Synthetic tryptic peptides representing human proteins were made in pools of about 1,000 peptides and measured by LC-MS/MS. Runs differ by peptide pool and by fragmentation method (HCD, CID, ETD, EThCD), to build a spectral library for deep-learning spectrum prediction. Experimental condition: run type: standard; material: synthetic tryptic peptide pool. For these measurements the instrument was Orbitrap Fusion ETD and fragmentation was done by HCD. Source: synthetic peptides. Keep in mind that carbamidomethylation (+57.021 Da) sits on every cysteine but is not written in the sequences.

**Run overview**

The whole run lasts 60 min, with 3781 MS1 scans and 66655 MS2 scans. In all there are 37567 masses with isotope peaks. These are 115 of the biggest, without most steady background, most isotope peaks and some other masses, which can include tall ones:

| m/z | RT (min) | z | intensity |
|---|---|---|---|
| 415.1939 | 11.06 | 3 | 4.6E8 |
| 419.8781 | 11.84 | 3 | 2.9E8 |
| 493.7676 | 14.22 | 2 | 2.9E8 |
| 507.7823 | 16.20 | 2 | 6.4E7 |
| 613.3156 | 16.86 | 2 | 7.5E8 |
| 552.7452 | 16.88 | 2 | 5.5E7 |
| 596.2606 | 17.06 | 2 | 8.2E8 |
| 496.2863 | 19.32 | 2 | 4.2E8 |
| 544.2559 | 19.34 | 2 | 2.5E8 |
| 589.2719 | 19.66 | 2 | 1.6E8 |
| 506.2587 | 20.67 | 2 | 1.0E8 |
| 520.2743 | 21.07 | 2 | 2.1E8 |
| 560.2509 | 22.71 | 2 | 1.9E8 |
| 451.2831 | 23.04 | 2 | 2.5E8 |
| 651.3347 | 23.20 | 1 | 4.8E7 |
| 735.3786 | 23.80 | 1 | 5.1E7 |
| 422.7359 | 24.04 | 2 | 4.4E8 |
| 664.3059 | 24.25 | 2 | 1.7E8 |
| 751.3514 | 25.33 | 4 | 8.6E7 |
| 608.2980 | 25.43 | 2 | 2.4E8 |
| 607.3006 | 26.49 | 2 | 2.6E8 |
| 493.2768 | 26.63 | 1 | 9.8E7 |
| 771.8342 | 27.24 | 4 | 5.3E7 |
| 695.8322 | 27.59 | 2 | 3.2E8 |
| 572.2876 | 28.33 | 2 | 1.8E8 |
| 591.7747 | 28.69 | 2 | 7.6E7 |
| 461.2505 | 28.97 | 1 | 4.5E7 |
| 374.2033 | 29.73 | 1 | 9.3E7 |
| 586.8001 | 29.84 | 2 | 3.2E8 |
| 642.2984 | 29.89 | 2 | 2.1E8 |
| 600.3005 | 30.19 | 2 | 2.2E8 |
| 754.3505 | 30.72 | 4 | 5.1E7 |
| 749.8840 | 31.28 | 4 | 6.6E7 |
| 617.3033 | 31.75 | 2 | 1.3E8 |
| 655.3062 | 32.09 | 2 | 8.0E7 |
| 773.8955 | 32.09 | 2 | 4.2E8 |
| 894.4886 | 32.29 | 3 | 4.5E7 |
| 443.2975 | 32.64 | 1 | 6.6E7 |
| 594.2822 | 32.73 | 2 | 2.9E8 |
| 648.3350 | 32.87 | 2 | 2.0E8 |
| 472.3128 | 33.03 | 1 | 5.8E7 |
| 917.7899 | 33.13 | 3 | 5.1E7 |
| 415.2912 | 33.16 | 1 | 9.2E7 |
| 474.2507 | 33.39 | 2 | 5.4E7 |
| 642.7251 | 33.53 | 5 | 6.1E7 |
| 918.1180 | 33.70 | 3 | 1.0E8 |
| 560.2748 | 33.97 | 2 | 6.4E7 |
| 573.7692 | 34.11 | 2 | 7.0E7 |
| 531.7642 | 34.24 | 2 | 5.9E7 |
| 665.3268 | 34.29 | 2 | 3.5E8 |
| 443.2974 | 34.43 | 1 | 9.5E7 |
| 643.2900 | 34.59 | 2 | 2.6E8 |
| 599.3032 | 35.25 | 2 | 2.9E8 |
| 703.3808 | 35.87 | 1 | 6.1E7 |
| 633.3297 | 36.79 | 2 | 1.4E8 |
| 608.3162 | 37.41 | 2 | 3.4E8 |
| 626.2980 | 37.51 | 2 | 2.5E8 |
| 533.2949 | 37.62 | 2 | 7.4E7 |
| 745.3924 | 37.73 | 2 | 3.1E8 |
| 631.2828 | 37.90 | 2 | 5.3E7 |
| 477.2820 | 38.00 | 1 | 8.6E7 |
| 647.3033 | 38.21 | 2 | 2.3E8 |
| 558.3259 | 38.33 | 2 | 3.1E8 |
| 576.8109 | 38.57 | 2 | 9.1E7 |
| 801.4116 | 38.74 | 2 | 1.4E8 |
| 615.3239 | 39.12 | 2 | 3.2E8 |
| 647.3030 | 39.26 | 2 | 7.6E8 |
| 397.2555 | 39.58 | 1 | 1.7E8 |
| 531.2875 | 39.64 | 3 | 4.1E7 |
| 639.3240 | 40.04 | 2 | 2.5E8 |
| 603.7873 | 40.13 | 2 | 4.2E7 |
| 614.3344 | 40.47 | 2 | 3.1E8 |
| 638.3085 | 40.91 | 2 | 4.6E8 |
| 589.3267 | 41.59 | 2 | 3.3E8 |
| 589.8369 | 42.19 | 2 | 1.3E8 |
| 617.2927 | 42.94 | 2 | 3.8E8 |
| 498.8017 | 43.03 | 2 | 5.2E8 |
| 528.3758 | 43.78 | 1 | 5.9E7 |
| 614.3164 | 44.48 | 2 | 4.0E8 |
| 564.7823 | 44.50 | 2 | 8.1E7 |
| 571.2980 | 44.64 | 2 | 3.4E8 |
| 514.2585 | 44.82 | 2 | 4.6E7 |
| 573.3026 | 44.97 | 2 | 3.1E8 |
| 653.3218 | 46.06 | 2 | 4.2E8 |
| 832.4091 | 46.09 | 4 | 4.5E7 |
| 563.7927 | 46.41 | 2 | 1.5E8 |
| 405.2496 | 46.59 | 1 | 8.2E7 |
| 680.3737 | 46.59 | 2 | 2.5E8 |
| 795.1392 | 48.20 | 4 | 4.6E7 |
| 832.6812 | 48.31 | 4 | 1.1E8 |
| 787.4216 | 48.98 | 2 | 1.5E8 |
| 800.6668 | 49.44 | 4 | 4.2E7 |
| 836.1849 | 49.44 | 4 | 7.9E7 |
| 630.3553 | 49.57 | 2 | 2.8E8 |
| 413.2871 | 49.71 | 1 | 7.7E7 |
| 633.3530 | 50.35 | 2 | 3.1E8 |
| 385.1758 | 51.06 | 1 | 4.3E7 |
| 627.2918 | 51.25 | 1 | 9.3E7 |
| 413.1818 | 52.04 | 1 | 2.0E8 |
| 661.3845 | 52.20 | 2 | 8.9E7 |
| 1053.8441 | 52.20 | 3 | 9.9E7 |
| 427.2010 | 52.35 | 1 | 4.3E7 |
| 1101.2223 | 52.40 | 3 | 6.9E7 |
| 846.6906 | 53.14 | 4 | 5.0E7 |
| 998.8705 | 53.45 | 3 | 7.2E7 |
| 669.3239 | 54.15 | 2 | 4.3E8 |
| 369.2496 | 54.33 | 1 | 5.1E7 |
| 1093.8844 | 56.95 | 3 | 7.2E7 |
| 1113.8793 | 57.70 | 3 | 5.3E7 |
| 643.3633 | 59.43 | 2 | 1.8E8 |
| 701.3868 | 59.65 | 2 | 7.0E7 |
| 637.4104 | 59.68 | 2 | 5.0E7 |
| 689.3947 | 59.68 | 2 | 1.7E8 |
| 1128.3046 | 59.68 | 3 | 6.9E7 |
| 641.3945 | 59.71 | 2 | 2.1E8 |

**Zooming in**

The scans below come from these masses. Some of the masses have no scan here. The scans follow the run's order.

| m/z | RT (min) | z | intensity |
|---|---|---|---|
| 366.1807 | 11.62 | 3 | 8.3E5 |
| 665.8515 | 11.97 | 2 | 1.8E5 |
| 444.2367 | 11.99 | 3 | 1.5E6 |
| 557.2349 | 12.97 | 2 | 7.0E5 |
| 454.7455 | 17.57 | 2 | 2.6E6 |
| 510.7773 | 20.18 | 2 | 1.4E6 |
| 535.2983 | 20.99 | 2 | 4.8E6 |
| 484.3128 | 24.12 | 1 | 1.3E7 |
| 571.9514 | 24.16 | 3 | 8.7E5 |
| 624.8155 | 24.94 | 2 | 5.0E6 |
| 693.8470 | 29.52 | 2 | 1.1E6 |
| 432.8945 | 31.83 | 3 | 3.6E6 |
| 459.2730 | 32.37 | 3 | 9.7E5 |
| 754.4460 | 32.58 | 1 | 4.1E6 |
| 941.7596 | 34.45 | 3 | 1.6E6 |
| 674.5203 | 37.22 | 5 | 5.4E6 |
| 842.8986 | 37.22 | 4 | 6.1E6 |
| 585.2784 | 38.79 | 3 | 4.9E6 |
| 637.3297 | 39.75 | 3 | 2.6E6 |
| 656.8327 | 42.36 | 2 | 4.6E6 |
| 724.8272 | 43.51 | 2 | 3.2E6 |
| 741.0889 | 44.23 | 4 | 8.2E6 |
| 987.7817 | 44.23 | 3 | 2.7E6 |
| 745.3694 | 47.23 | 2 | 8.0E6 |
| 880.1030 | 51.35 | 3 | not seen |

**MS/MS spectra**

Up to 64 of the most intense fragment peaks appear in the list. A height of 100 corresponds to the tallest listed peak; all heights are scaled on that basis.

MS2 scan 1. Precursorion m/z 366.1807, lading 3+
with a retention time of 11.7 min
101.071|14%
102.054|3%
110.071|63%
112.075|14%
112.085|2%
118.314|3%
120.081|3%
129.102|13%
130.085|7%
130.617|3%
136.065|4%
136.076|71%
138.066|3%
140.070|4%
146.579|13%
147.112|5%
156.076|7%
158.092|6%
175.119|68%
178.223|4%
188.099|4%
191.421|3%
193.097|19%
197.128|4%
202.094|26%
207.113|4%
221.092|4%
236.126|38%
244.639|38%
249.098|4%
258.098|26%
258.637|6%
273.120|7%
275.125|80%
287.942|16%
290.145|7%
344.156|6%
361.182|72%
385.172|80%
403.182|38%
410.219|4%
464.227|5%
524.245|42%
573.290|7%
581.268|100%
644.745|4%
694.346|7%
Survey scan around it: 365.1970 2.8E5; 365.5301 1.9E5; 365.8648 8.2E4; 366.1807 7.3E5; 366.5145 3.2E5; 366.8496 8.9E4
Marked peaks:
* 175.12 = y1
* 290.15 = y2
* 361.18 = y3
* 524.25 = y4
* 581.27 = y5
* 694.35 = y6
* 275.13 = b2
* 138.07 = b2^2
* 403.18 = b3
* 202.09 = b3^2
* 258.64 = b4^2
* 573.29 = b5
* 158.09 = y1-17
* 273.12 = y2-17
* 344.16 = y3-17
* 385.17 = b3-18
* 193.10 = internal GY-28
* 221.09 = internal GY
* 101.07 = immonium Q
* 110.07 = immonium H
* 112.09 = immonium R-17
* 136.08 = immonium Y
ID: HHQLGYADR
How sure: 99%

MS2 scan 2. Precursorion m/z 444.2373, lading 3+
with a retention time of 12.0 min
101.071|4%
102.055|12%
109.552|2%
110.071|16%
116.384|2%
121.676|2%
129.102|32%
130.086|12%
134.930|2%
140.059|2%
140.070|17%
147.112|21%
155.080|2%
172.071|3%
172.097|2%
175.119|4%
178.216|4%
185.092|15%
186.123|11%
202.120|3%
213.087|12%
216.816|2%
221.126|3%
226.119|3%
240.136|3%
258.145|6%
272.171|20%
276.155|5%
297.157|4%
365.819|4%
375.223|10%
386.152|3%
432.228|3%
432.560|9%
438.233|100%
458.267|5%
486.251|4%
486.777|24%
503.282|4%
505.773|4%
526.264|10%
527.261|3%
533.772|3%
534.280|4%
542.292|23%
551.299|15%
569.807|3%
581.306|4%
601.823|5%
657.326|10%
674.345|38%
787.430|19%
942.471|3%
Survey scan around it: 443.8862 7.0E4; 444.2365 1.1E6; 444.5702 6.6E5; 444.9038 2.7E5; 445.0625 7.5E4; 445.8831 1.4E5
Marked peaks:
* 147.11 = y1
* 276.16 = y2
* 375.22 = y3
* 503.28 = y4
* 674.35 = y6
* 787.43 = y7
* 458.27 = y8^2
* 486.78 = y9^2
* 551.30 = y10^2
* 601.82 = y11^2
* 129.10 = y1-18
* 130.09 = y1-17
* 258.15 = y2-18
* 486.25 = y4-17
* 657.33 = y6-17
* 542.29 = y10-18^2
* 213.09 = b2-17
* 526.26 = b5-18
* 101.07 = a1
* 202.12 = a2
* 438.23 = prec-18^3
* 172.07 = internal GN
* 186.12 = internal GK
* 102.06 = immonium E
* 527.26 = b5-18 isotope
ID: QTEGKIGNQVEK
How sure: 99%

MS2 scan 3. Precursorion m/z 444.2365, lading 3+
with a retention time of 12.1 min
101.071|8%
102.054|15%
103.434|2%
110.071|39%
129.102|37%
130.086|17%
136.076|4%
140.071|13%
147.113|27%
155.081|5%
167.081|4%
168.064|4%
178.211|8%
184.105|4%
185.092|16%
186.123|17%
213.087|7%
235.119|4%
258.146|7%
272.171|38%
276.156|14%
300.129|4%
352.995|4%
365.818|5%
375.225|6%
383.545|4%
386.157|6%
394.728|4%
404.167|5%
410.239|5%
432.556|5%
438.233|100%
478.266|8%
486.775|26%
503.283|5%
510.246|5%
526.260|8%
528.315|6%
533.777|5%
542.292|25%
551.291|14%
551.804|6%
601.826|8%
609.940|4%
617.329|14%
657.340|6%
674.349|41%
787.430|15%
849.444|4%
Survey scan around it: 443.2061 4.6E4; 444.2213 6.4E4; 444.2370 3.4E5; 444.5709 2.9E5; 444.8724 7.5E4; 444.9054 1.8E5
Same precursor as scan 2 and at about the same time. The peaks in common include scan 2's y2, y3, y4, y6, y7, y9^2, y10^2 and y11^2.
Marked peaks:
* 147.11 = y1
* 276.16 = y2
* 375.23 = y3
* 503.28 = y4
* 617.33 = y5
* 674.35 = y6
* 787.43 = y7
* 486.78 = y9^2
* 551.29 = y10^2
* 601.83 = y11^2
* 129.10 = y1-18
* 130.09 = y1-17
* 258.15 = y2-18
* 478.27 = y9-17^2
* 542.29 = y10-18^2
* 213.09 = b2-17
* 526.26 = b5-18
* 101.07 = a1
* 438.23 = prec-18^3
* 186.12 = internal GK
* 300.13 = internal GNQ
* 102.05 = immonium E
ID: QTEGKIGNQVEK
How sure: 99%

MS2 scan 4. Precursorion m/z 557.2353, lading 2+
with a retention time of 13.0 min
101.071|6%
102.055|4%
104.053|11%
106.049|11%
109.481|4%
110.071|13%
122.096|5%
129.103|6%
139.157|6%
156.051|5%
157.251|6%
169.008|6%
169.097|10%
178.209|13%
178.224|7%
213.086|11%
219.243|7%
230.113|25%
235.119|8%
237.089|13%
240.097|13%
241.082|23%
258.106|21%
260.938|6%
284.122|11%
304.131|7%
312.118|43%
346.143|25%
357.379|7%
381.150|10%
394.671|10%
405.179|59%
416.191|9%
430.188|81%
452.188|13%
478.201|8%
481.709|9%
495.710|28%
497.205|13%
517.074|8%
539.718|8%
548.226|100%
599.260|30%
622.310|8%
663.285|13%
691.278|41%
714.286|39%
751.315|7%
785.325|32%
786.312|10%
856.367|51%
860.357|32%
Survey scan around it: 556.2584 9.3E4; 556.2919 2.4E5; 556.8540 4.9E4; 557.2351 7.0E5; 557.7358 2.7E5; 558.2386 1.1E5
Marked peaks:
* 106.05 = y1
* 237.09 = y2
* 405.18 = y4
* 599.26 = y6
* 714.29 = y7
* 785.33 = y8
* 856.37 = y9
* 258.11 = b2
* 240.10 = b2-18
* 241.08 = b2-17
* 312.12 = b3-17
* 497.21 = b5-18
* 691.28 = b7-18
* 346.14 = b7-18^2
* 394.67 = b8-18^2
* 860.36 = b9-17
* 430.19 = b9-18^2
* 495.71 = b10-18^2
* 101.07 = a1
* 230.11 = a2
* 548.23 = prec-18^2
* 169.10 = internal PA
* 235.12 = internal HP
* 381.15 = internal ADGH
* 102.06 = immonium E
* 104.05 = immonium M
* 110.07 = immonium H
ID: QEAADGHPAMS
How sure: 99%

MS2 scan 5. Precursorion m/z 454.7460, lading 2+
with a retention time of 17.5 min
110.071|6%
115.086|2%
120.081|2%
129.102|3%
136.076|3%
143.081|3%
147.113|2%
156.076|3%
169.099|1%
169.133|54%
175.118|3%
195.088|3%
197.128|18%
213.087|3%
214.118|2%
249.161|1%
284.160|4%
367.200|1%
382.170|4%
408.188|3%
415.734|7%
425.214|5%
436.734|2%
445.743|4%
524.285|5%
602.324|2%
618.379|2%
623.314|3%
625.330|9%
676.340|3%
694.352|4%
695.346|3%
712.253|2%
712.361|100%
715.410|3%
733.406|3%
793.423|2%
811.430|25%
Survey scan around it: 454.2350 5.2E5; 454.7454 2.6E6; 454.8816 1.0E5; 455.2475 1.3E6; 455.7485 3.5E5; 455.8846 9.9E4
Marked peaks:
* 175.12 = y1
* 425.21 = y3
* 524.29 = y4
* 625.33 = y5
* 712.36 = y6
* 811.43 = y7
* 197.13 = b2
* 284.16 = b3
* 408.19 = y3-17
* 694.35 = y6-18
* 793.42 = y7-18
* 367.20 = b4-18
* 169.13 = a2
* 445.74 = prec-18^2
* 136.08 = immonium Y
* 695.35 = y6-18 isotope
ID: PVSTVYSR
How sure: 99%

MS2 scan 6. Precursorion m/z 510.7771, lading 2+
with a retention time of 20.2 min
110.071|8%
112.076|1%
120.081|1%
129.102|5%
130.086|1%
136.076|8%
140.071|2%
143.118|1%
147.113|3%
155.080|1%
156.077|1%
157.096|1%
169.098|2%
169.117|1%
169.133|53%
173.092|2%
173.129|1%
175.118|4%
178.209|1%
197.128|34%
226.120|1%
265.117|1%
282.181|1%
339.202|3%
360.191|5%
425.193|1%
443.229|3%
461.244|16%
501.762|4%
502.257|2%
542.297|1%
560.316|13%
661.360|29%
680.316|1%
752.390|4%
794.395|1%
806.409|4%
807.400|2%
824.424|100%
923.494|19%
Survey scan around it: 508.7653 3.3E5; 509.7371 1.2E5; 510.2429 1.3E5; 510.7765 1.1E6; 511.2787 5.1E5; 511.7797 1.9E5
Marked peaks:
* 175.12 = y1
* 661.36 = y6
* 824.42 = y7
* 923.49 = y8
* 197.13 = b2
* 360.19 = b3
* 806.41 = y7-18
* 807.40 = y7-17
* 443.23 = b4-18
* 542.30 = b5-18
* 169.13 = a2
* 265.12 = internal YT
* 136.08 = immonium Y
ID: PVYTVSQAR
How sure: 99%

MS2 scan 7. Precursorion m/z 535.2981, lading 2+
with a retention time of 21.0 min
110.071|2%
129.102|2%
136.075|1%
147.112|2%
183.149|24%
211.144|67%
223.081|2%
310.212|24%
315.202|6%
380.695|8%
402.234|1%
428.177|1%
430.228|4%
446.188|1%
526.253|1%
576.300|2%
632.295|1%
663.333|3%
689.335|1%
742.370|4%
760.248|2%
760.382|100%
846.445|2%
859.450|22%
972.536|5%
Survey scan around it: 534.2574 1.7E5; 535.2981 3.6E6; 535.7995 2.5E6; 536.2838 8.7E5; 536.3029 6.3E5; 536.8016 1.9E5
Marked peaks:
* 147.11 = y1
* 315.20 = y3
* 402.23 = y4
* 576.30 = y6
* 663.33 = y7
* 760.38 = y8
* 380.70 = y8^2
* 859.45 = y9
* 430.23 = y9^2
* 972.54 = y10
* 211.14 = b2
* 310.21 = b3
* 129.10 = y1-18
* 742.37 = y8-18
* 183.15 = a2
* 446.19 = internal PSSSS
ID: PLVPSSSSPAK
How sure: 99%

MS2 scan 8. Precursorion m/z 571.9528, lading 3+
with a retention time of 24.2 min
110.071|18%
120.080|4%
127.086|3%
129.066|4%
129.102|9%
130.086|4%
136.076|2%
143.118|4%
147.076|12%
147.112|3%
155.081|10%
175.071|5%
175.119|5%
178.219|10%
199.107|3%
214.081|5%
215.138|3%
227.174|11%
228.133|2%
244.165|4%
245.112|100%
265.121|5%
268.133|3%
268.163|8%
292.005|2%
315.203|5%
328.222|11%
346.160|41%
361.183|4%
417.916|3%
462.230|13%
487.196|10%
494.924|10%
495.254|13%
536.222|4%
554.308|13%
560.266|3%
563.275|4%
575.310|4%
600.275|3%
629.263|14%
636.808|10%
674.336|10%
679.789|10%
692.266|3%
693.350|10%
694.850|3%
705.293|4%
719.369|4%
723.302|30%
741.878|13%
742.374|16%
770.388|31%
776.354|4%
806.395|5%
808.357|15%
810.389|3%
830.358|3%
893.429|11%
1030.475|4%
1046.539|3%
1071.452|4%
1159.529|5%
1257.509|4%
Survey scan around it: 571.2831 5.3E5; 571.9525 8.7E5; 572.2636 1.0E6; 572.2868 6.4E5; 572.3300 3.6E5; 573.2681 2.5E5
Marked peaks:
* 175.12 = y1
* 361.18 = y3
* 462.23 = y4
* 575.31 = y5
* 719.37 = y7
* 806.40 = y8
* 893.43 = y9
* 1030.48 = y10
* 1159.53 = y11
* 636.81 = y12^2
* 693.35 = y13^2
* 741.88 = y14^2
* 494.92 = y14^3
* 175.07 = b2
* 214.08 = b3-18
* 147.08 = a2
* 268.16 = internal GPL
* 110.07 = immonium H
* 495.25 = y14^3 isotope
* 742.37 = y14^2 isotope
ID: SSGPLIEHSSGSLTGER
How sure: 99%

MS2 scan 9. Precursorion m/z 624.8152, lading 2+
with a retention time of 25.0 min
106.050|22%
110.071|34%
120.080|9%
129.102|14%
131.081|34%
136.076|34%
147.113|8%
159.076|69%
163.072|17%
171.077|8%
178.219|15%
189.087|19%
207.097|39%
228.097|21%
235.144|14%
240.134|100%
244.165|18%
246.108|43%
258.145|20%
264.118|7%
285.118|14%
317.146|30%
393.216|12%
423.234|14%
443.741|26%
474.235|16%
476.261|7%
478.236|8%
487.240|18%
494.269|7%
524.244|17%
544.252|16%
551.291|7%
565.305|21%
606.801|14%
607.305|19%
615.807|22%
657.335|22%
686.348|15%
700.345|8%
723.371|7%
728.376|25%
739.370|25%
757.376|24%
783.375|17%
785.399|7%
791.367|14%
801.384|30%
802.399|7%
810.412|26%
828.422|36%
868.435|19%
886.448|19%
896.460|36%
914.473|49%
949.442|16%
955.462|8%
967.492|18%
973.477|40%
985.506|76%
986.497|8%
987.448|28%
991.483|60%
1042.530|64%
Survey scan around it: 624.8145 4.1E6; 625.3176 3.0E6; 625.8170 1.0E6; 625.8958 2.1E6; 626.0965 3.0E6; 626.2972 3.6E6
Marked peaks:
* 106.05 = y1
* 207.10 = y2
* 264.12 = y3
* 686.35 = y7
* 757.38 = y8
* 828.42 = y9
* 991.48 = y10
* 159.08 = b2
* 258.15 = b3
* 700.35 = b7
* 801.38 = b8
* 914.47 = b9
* 985.51 = b10
* 1042.53 = b11
* 189.09 = y2-18
* 246.11 = y3-18
* 317.15 = y4-18
* 739.37 = y8-18
* 810.41 = y9-18
* 973.48 = y10-18
* 487.24 = y10-18^2
* 240.13 = b3-18
* 474.24 = b5-18
* 783.38 = b8-18
* 896.46 = b9-18
* 967.49 = b10-18
* 131.08 = a2
* 615.81 = prec-18^2
* 423.23 = internal AHTL
* 110.07 = immonium H
* 136.08 = immonium Y
* 802.40 = b8 isotope
* 986.50 = b10 isotope
ID: ASVYAAHTLAGTS
How sure: 99%

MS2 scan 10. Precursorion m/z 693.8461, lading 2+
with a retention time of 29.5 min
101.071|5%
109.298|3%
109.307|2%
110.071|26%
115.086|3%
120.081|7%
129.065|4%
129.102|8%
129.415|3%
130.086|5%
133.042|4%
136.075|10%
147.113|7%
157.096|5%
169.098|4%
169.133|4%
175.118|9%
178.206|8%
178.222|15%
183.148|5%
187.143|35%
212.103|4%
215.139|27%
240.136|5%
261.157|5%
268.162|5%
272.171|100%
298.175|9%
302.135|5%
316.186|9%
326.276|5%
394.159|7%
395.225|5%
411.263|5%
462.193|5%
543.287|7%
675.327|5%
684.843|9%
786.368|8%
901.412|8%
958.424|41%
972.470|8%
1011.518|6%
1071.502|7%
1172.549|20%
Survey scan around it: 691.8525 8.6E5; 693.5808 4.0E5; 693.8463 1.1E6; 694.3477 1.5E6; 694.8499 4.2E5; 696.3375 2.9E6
Marked peaks:
* 175.12 = y1
* 272.17 = y2
* 543.29 = y5
* 786.37 = y8
* 958.42 = y10
* 1071.50 = y11
* 1172.55 = y12
* 215.14 = b2
* 316.19 = b3
* 298.18 = b3-18
* 411.26 = b4-18
* 187.14 = a2
* 684.84 = prec-18^2
* 129.10 = internal VG-28
* 157.10 = internal VG
ID: TLTIGDGGEVGDPR
How sure: 99%

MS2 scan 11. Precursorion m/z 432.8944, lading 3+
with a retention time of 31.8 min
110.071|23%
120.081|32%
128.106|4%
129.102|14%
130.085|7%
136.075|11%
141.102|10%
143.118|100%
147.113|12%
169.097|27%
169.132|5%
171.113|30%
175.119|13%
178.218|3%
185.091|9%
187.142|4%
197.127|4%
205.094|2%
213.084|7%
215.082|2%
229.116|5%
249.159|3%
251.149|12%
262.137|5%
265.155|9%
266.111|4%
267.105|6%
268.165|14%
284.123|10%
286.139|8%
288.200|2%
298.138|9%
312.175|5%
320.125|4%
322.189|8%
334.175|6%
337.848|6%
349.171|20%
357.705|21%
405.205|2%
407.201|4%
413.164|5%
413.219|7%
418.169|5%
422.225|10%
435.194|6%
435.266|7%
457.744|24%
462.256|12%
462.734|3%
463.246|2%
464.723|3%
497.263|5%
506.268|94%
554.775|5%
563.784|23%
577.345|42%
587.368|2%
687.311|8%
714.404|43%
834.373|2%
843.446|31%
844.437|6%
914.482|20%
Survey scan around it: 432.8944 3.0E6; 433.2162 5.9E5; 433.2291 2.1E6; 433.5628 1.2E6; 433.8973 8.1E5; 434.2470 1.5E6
Marked peaks:
* 175.12 = y1
* 288.20 = y2
* 435.27 = y3
* 577.35 = y5
* 714.40 = y6
* 357.71 = y6^2
* 843.45 = y7
* 422.23 = y7^2
* 914.48 = y8
* 457.74 = y8^2
* 506.27 = y9^2
* 337.85 = y9^3
* 563.78 = y10^2
* 171.11 = b2
* 286.14 = b3
* 413.22 = y7-18^2
* 497.26 = y9-18^2
* 554.78 = y10-18^2
* 143.12 = a2
* 141.10 = internal PA-28
* 169.10 = internal PA
* 185.09 = internal DP-28
* 213.08 = internal DP
* 229.12 = internal LD
* 267.11 = internal EH
* 284.12 = internal DPA
* 298.14 = internal PAE
* 413.16 = internal DPAE
* 435.19 = internal PAEH
* 110.07 = immonium H
* 120.08 = immonium F
* 844.44 = y7 isotope
ID: GLDPAEHAAFLR
How sure: 99%

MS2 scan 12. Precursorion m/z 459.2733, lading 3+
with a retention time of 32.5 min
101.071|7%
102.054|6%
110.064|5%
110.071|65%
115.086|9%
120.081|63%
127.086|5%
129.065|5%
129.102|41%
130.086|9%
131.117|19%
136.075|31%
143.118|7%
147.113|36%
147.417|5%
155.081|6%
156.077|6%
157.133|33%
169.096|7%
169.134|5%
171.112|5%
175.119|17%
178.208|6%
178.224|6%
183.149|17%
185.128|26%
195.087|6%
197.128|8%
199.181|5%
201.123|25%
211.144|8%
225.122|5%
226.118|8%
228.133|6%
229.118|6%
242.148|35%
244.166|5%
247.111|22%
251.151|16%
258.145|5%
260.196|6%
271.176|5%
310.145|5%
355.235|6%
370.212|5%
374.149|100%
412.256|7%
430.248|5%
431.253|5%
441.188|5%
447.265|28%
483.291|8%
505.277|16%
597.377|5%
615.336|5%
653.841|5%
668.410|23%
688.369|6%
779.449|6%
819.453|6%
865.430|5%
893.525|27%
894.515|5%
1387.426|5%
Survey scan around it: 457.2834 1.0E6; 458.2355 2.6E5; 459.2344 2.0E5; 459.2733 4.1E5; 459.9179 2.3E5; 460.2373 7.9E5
Marked peaks:
* 147.11 = y1
* 260.20 = y2
* 597.38 = y5
* 668.41 = y6
* 893.53 = y8
* 447.27 = y8^2
* 242.15 = b2
* 355.24 = b3
* 483.29 = b4
* 779.45 = b7
* 129.10 = y1-18
* 130.09 = y1-17
* 225.12 = b2-17
* 370.21 = internal QLQ
* 101.07 = immonium Q
* 110.07 = immonium H
* 894.52 = y8 isotope
ID: LQLQPQASLHLK
How sure: 99%

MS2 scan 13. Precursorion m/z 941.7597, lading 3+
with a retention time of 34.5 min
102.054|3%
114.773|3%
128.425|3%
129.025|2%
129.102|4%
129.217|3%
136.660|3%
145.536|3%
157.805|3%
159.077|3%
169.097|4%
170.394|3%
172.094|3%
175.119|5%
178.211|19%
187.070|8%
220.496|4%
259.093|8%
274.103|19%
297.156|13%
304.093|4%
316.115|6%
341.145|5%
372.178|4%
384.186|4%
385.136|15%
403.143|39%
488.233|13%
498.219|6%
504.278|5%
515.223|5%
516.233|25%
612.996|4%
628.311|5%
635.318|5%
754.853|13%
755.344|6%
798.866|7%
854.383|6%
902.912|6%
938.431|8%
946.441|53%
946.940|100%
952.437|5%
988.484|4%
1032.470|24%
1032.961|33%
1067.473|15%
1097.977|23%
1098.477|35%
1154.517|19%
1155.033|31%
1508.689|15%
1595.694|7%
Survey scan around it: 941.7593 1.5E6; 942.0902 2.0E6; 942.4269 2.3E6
Marked peaks:
* 175.12 = y1
* 504.28 = y4
* 635.32 = y5
* 952.44 = y8
* 1067.47 = y9
* 1508.69 = y13
* 754.85 = y13^2
* 1595.69 = y14
* 946.44 = y17^2
* 1032.47 = y19^2
* 1097.98 = y20^2
* 1154.52 = y21^2
* 274.10 = b3
* 403.14 = b4
* 516.23 = b5
* 385.14 = b4-18
* 498.22 = b5-18
* 488.23 = a5
* 159.08 = internal GE-28
* 169.10 = internal PA
* 187.07 = internal GE
* 259.09 = internal EE
* 297.16 = internal PAQ
* 304.09 = internal MGD
* 316.12 = internal GEE
* 341.15 = internal GDPA
* 372.18 = internal EEI
* 384.19 = internal PAQS
* 102.05 = immonium E
* 755.34 = y13^2 isotope
* 946.94 = y17^2 isotope
* 1032.96 = y19^2 isotope
* 1098.48 = y20^2 isotope
* 1155.03 = y21^2 isotope
ID: SGEEIIMGDPAQSPESKDSTEMSLER
How sure: 99%

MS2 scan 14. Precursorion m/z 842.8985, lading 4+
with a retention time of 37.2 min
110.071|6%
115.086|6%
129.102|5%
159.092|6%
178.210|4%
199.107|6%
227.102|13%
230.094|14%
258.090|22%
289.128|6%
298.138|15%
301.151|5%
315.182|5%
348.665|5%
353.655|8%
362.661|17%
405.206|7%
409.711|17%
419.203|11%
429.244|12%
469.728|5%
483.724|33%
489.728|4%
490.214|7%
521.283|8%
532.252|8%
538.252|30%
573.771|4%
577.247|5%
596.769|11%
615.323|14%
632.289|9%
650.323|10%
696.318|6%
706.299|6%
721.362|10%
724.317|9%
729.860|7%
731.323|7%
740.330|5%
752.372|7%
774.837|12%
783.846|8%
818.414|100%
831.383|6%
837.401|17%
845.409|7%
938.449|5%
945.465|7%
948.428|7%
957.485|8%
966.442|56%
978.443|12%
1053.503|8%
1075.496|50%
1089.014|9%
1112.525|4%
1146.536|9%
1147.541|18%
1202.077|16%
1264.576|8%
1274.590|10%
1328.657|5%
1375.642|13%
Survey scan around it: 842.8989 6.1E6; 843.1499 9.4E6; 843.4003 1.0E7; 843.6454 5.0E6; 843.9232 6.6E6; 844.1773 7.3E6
Marked peaks:
* 521.28 = y4
* 650.32 = y5
* 721.36 = y6
* 818.41 = y7
* 409.71 = y7^2
* 978.44 = y8
* 489.73 = y8^2
* 1075.50 = y9
* 538.25 = y9^2
* 1146.54 = y10
* 573.77 = y10^2
* 1274.59 = y12
* 1375.64 = y13
* 752.37 = y14^2
* 845.41 = y15^2
* 945.47 = y17^2
* 1053.50 = y19^2
* 1089.01 = y20^2
* 1202.08 = y22^2
* 490.21 = b4
* 577.25 = b5
* 289.13 = b5^2
* 724.32 = b6
* 362.66 = b6^2
* 837.40 = b7
* 419.20 = b7^2
* 966.44 = b8
* 483.72 = b8^2
* 532.25 = b9^2
* 596.77 = b10^2
* 632.29 = b11^2
* 740.33 = b13^2
* 783.85 = b14^2
* 1147.54 = b21^2
* 706.30 = b6-18
* 353.66 = b6-18^2
* 948.43 = b8-18
* 731.32 = b13-18^2
* 774.84 = b14-18^2
* 831.38 = b15-18^2
* 696.32 = a6
* 938.45 = a8
* 199.11 = internal EP-28
* 227.10 = internal EP
* 230.09 = internal PC-28
* 258.09 = internal PC
* 298.14 = internal PEA
* 301.15 = internal TGAA
* 315.18 = internal WK
* 110.07 = immonium H
* 159.09 = immonium W
ID: HSQHSFLEPEASESIWKTGAAPCPAEQAFR
How sure: 99%

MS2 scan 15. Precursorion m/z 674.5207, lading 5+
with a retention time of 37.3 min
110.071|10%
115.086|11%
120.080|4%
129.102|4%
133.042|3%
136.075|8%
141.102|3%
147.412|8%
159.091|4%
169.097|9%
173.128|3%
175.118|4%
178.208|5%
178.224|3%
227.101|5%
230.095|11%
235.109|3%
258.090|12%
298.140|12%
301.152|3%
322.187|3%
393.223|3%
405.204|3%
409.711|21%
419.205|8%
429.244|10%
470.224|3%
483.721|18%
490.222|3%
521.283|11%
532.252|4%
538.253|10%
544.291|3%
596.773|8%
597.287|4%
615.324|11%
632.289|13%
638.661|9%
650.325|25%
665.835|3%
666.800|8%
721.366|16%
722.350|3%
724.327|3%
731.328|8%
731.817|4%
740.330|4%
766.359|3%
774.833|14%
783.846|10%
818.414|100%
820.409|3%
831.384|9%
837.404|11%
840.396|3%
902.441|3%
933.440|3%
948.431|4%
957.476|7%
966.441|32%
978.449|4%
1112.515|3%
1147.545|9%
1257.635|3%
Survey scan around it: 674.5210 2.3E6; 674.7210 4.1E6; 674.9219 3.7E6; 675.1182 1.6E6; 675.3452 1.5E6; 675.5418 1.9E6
Same neutral mass as scan 14, in a different charge state and at about the same time. The peaks in common include scan 14's b21^2, y4, y5, y6, y7, y7^2, y8 and y9^2.
Marked peaks:
* 175.12 = y1
* 322.19 = y2
* 393.22 = y3
* 521.28 = y4
* 650.33 = y5
* 721.37 = y6
* 818.41 = y7
* 409.71 = y7^2
* 978.45 = y8
* 538.25 = y9^2
* 490.22 = b4
* 724.33 = b6
* 837.40 = b7
* 419.21 = b7^2
* 966.44 = b8
* 483.72 = b8^2
* 532.25 = b9^2
* 596.77 = b10^2
* 632.29 = b11^2
* 740.33 = b13^2
* 783.85 = b14^2
* 840.40 = b15^2
* 933.44 = b16^2
* 1147.55 = b21^2
* 948.43 = b8-18
* 666.80 = b12-18^2
* 731.33 = b13-18^2
* 731.82 = b13-17^2
* 774.83 = b14-18^2
* 831.38 = b15-18^2
* 141.10 = internal AP-28
* 169.10 = internal AP
* 227.10 = internal EP
* 230.10 = internal PC-28
* 235.11 = internal SF
* 258.09 = internal PC
* 298.14 = internal PEA
* 301.15 = internal TGAA
* 110.07 = immonium H
* 120.08 = immonium F
* 133.04 = immonium C(cam)
* 159.09 = immonium W
ID: HSQHSFLEPEASESIWKTGAAPCPAEQAFR
How sure: 99%

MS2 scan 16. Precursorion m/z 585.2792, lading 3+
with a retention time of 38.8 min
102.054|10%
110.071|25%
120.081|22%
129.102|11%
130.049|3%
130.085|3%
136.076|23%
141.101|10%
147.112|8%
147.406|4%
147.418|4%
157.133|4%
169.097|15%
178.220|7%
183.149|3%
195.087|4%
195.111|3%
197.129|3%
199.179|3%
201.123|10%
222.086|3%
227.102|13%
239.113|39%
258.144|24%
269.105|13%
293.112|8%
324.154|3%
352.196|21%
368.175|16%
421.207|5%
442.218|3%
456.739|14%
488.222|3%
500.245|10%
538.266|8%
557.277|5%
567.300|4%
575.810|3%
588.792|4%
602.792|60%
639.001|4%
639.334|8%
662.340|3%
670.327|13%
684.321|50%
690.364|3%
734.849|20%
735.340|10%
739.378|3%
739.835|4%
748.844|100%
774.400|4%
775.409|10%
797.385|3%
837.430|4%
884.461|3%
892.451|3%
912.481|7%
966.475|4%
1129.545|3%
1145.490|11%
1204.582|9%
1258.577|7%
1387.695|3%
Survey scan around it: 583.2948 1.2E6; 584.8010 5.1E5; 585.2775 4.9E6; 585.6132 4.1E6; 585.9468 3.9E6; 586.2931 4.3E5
Marked peaks:
* 258.14 = y3
* 239.11 = b2
* 352.20 = b3
* 662.34 = b5
* 775.41 = b6
* 912.48 = b7
* 456.74 = b7^2
* 538.27 = b8^2
* 1204.58 = b9
* 602.79 = b9^2
* 684.32 = b10^2
* 748.84 = b11^2
* 797.39 = b12^2
* 739.84 = b11-18^2
* 141.10 = internal PA-28
* 169.10 = internal PA
* 227.10 = internal EP
* 293.11 = internal YE
* 102.05 = immonium E
* 110.07 = immonium H
* 120.08 = immonium F
* 136.08 = immonium Y
ID: THLYFLHYEYEPAA
How sure: 99%

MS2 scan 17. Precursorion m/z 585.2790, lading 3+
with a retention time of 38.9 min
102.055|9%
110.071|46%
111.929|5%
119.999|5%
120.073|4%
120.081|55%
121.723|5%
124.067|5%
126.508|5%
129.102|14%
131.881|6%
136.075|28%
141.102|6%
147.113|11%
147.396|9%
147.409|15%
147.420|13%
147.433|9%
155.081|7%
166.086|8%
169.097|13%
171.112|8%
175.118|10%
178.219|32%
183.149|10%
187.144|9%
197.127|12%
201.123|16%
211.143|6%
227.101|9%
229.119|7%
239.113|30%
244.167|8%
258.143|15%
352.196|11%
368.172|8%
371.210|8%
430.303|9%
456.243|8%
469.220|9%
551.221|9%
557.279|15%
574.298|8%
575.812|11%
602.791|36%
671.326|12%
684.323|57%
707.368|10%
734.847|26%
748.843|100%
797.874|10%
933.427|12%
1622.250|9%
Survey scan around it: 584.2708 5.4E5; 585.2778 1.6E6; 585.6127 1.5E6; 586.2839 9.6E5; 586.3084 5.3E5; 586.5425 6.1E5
The same precursor as scan 16 and at about the same time. Recurring here: scan 16's b2, b3, b9^2, b10^2, b11^2 and y3.
Marked peaks:
* 258.14 = y3
* 239.11 = b2
* 352.20 = b3
* 602.79 = b9^2
* 684.32 = b10^2
* 748.84 = b11^2
* 141.10 = internal PA-28
* 169.10 = internal PA
* 227.10 = internal EP
* 102.06 = immonium E
* 110.07 = immonium H
* 120.08 = immonium F
* 136.08 = immonium Y
ID: THLYFLHYEYEPAA
How sure: 90%

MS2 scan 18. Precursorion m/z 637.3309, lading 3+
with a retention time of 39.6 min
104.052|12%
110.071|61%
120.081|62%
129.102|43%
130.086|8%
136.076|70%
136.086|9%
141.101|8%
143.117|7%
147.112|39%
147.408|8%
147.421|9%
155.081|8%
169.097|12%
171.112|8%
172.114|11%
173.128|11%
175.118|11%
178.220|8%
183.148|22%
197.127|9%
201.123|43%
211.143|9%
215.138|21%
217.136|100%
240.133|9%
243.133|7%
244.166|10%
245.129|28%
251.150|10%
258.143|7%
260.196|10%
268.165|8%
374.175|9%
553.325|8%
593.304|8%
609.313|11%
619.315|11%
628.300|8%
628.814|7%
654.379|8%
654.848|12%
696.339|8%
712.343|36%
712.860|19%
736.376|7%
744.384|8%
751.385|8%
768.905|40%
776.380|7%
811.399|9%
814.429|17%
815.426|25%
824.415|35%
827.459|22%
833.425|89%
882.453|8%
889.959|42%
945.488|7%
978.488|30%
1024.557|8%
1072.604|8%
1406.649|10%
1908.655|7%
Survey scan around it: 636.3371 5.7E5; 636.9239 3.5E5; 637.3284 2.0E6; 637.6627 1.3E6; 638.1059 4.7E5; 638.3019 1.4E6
Marked peaks:
* 147.11 = y1
* 260.20 = y2
* 827.46 = y9
* 654.85 = y14^2
* 768.91 = y16^2
* 833.43 = y17^2
* 889.96 = y18^2
* 245.13 = b2
* 374.18 = b3
* 129.10 = y1-18
* 130.09 = y1-17
* 824.42 = y17-18^2
* 217.14 = a2
* 155.08 = internal GP
* 215.14 = internal LE-28
* 243.13 = internal LE
* 251.15 = internal HL
* 104.05 = immonium M
* 110.07 = immonium H
ID: MLELDSSGHLDGPGGAILK
How sure: 99%

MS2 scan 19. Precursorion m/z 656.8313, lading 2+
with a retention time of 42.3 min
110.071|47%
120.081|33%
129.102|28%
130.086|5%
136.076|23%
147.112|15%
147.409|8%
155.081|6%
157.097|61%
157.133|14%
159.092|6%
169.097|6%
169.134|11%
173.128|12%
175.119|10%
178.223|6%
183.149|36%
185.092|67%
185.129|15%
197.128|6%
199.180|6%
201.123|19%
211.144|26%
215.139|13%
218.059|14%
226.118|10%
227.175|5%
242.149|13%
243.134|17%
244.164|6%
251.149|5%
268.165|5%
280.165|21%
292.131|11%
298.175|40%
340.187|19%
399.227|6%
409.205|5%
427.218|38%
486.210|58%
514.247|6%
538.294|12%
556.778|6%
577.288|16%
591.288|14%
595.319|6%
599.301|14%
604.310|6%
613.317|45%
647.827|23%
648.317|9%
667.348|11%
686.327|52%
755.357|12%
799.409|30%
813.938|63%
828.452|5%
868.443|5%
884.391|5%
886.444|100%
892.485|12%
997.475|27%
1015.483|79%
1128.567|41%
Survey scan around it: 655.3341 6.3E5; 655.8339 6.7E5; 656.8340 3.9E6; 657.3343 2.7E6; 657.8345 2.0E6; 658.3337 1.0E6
Marked peaks:
* 292.13 = y2
* 486.21 = y4
* 599.30 = y5
* 686.33 = y6
* 799.41 = y7
* 886.44 = y8
* 1015.48 = y9
* 1128.57 = y10
* 613.32 = y11^2
* 185.09 = b2
* 298.18 = b3
* 427.22 = b4
* 514.25 = b5
* 591.29 = b11^2
* 868.44 = y8-18
* 997.48 = y9-18
* 604.31 = y11-18^2
* 280.17 = b3-18
* 409.21 = b4-18
* 157.10 = a2
* 399.23 = a4
* 647.83 = prec-18^2
* 648.32 = prec-17^2
* 173.13 = internal SL-28
* 183.15 = internal PL-28
* 201.12 = internal SL
* 211.14 = internal PL
* 215.14 = internal LE-28
* 218.06 = internal GC
* 243.13 = internal LE
* 251.15 = internal LH
* 340.19 = internal PLE
* 110.07 = immonium H
ID: SPLESLSLHGCL
How sure: 99%

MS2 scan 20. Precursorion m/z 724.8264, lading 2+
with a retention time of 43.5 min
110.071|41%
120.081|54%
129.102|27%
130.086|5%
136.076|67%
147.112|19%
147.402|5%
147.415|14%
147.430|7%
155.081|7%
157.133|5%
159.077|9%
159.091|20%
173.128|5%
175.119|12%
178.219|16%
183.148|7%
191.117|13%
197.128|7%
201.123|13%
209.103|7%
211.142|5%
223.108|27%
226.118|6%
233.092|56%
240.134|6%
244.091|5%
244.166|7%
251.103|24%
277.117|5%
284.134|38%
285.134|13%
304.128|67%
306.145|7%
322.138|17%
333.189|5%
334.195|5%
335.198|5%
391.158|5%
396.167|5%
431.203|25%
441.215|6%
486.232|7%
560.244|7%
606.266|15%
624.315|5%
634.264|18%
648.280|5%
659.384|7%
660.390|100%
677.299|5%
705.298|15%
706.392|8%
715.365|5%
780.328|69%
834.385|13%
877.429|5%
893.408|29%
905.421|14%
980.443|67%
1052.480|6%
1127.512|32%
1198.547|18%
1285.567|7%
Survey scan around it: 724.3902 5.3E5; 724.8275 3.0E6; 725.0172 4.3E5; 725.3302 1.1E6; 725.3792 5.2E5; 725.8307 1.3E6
Marked peaks:
* 284.13 = y3
* 431.20 = y4
* 560.24 = y5
* 780.33 = y7
* 893.41 = y8
* 980.44 = y9
* 1127.51 = y10
* 1198.55 = y11
* 251.10 = b2
* 322.14 = b3
* 705.30 = y6-18
* 233.09 = b2-18
* 304.13 = b3-18
* 223.11 = a2
* 159.08 = internal SA
* 173.13 = internal SL-28
* 201.12 = internal SL
* 209.10 = internal HA
* 277.12 = internal EF
* 285.13 = internal FH
* 306.15 = internal SAF
* 110.07 = immonium H
* 120.08 = immonium F
* 136.08 = immonium Y
ID: YSAFSLGYEFHAG
How sure: 99%

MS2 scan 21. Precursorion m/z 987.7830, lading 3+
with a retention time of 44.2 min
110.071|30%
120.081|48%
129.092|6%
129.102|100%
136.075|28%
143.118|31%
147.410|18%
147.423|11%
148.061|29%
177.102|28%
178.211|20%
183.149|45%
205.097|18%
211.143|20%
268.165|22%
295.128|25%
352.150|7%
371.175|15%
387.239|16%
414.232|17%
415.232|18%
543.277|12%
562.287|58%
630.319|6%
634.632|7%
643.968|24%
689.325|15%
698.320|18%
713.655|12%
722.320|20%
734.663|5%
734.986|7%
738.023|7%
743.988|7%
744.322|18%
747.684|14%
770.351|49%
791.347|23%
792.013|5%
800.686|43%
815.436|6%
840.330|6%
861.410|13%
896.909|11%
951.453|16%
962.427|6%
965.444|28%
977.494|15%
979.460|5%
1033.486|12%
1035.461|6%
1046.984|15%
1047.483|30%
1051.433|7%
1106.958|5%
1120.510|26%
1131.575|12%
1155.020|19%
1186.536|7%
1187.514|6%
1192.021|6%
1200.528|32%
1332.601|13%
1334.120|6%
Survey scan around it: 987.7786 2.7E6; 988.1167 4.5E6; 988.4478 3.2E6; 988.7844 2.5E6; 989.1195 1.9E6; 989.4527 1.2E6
Marked peaks:
* 148.06 = y1
* 295.13 = y2
* 352.15 = y3
* 562.29 = y5
* 722.32 = y6
* 414.23 = b4
* 543.28 = b5
* 630.32 = b6
* 977.49 = b9
* 896.91 = b15^2
* 965.44 = b16^2
* 1046.98 = b17^2
* 1120.51 = b18^2
* 1200.53 = b19^2
* 1334.12 = b22^2
* 1192.02 = b19-17^2
* 143.12 = a2
* 268.17 = internal PIG
* 371.18 = internal CPI
* 415.23 = internal PIGF
* 110.07 = immonium H
* 120.08 = immonium F
* 136.08 = immonium Y
* 1047.48 = b17^2 isotope
ID: GLKDESLAYIYHCQNHYFCPIGFE
How sure: 99%

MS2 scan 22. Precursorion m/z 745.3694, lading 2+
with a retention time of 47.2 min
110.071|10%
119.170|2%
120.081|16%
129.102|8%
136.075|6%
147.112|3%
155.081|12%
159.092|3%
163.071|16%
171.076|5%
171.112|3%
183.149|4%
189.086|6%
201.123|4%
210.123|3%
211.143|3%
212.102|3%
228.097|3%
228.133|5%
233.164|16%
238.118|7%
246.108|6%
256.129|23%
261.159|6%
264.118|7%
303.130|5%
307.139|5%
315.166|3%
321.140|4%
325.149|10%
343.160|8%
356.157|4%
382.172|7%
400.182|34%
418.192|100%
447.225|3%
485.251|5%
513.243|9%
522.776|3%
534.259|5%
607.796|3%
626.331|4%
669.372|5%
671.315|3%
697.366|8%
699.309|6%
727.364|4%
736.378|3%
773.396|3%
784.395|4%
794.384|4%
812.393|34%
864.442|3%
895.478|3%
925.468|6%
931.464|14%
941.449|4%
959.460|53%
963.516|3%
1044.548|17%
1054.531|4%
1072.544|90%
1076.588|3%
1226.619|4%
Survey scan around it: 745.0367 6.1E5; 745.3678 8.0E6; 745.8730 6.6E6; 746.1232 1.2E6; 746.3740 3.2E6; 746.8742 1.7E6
Marked peaks:
* 163.07 = y2
* 264.12 = y3
* 321.14 = y4
* 418.19 = y5
* 261.16 = b2
* 447.23 = b4
* 697.37 = b6
* 812.39 = b7
* 959.46 = b8
* 1072.54 = b9
* 1226.62 = b11
* 246.11 = y3-18
* 303.13 = y4-18
* 400.18 = y5-18
* 794.38 = b7-18
* 941.45 = b8-18
* 1054.53 = b9-18
* 233.16 = a2
* 669.37 = a6
* 784.40 = a7
* 931.46 = a8
* 1044.55 = a9
* 155.08 = internal PG
* 171.08 = internal TS-18
* 171.11 = internal LG
* 183.15 = internal IP-28
* 189.09 = internal TS
* 211.14 = internal IP
* 238.12 = internal PGT-18
* 256.13 = internal PGT
* 343.16 = internal PGTS
* 513.24 = internal LHDF
* 110.07 = immonium H
* 120.08 = immonium F
ID: FLGELHDFIPGTSG
How sure: 99%

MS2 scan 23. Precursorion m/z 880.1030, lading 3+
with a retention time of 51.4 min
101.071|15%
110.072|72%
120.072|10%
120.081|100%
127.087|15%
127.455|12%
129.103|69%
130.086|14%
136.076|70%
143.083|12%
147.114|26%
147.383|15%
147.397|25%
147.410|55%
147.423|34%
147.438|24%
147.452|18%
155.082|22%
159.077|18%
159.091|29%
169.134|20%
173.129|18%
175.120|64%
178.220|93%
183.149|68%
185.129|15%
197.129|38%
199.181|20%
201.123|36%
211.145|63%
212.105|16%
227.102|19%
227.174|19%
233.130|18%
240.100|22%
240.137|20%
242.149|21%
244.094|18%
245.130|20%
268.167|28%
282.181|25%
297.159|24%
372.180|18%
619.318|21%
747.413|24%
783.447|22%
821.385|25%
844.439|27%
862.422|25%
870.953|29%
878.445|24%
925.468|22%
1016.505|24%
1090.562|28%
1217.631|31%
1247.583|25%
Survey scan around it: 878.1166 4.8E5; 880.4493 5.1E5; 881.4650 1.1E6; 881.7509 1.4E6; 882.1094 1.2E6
Marked peaks: none
ID: unknown

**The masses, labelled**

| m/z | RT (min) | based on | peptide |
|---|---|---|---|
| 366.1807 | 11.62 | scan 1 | HHQLGYADR |
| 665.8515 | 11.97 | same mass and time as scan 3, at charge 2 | QTEGKIGNQVEK |
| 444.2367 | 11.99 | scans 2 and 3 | QTEGKIGNQVEK |
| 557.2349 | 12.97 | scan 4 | QEAADGHPAMS |
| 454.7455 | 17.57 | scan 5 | PVSTVYSR |
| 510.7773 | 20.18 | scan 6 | PVYTVSQAR |
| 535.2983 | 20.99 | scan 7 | PLVPSSSSPAK |
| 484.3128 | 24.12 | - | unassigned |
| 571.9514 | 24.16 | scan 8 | SSGPLIEHSSGSLTGER |
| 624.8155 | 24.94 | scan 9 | ASVYAAHTLAGTS |
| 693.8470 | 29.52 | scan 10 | TLTIGDGGEVGDPR |
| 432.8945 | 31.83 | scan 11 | GLDPAEHAAFLR |
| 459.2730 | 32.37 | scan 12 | LQLQPQASLHLK |
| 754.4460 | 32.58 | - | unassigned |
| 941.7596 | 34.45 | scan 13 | SGEEIIMGDPAQSPESKDSTEMSLER |
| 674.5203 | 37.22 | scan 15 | HSQHSFLEPEASESIWKTGAAPCPAEQAFR |
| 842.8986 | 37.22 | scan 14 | HSQHSFLEPEASESIWKTGAAPCPAEQAFR |
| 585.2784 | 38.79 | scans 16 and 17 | THLYFLHYEYEPAA |
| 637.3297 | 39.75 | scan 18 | MLELDSSGHLDGPGGAILK |
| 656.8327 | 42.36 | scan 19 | SPLESLSLHGCL |
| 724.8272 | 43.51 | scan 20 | YSAFSLGYEFHAG |
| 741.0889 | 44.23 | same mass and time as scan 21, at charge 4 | GLKDESLAYIYHCQNHYFCPIGFE |
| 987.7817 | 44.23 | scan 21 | GLKDESLAYIYHCQNHYFCPIGFE |
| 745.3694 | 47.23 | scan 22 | FLGELHDFIPGTSG |
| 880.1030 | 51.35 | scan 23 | unassigned |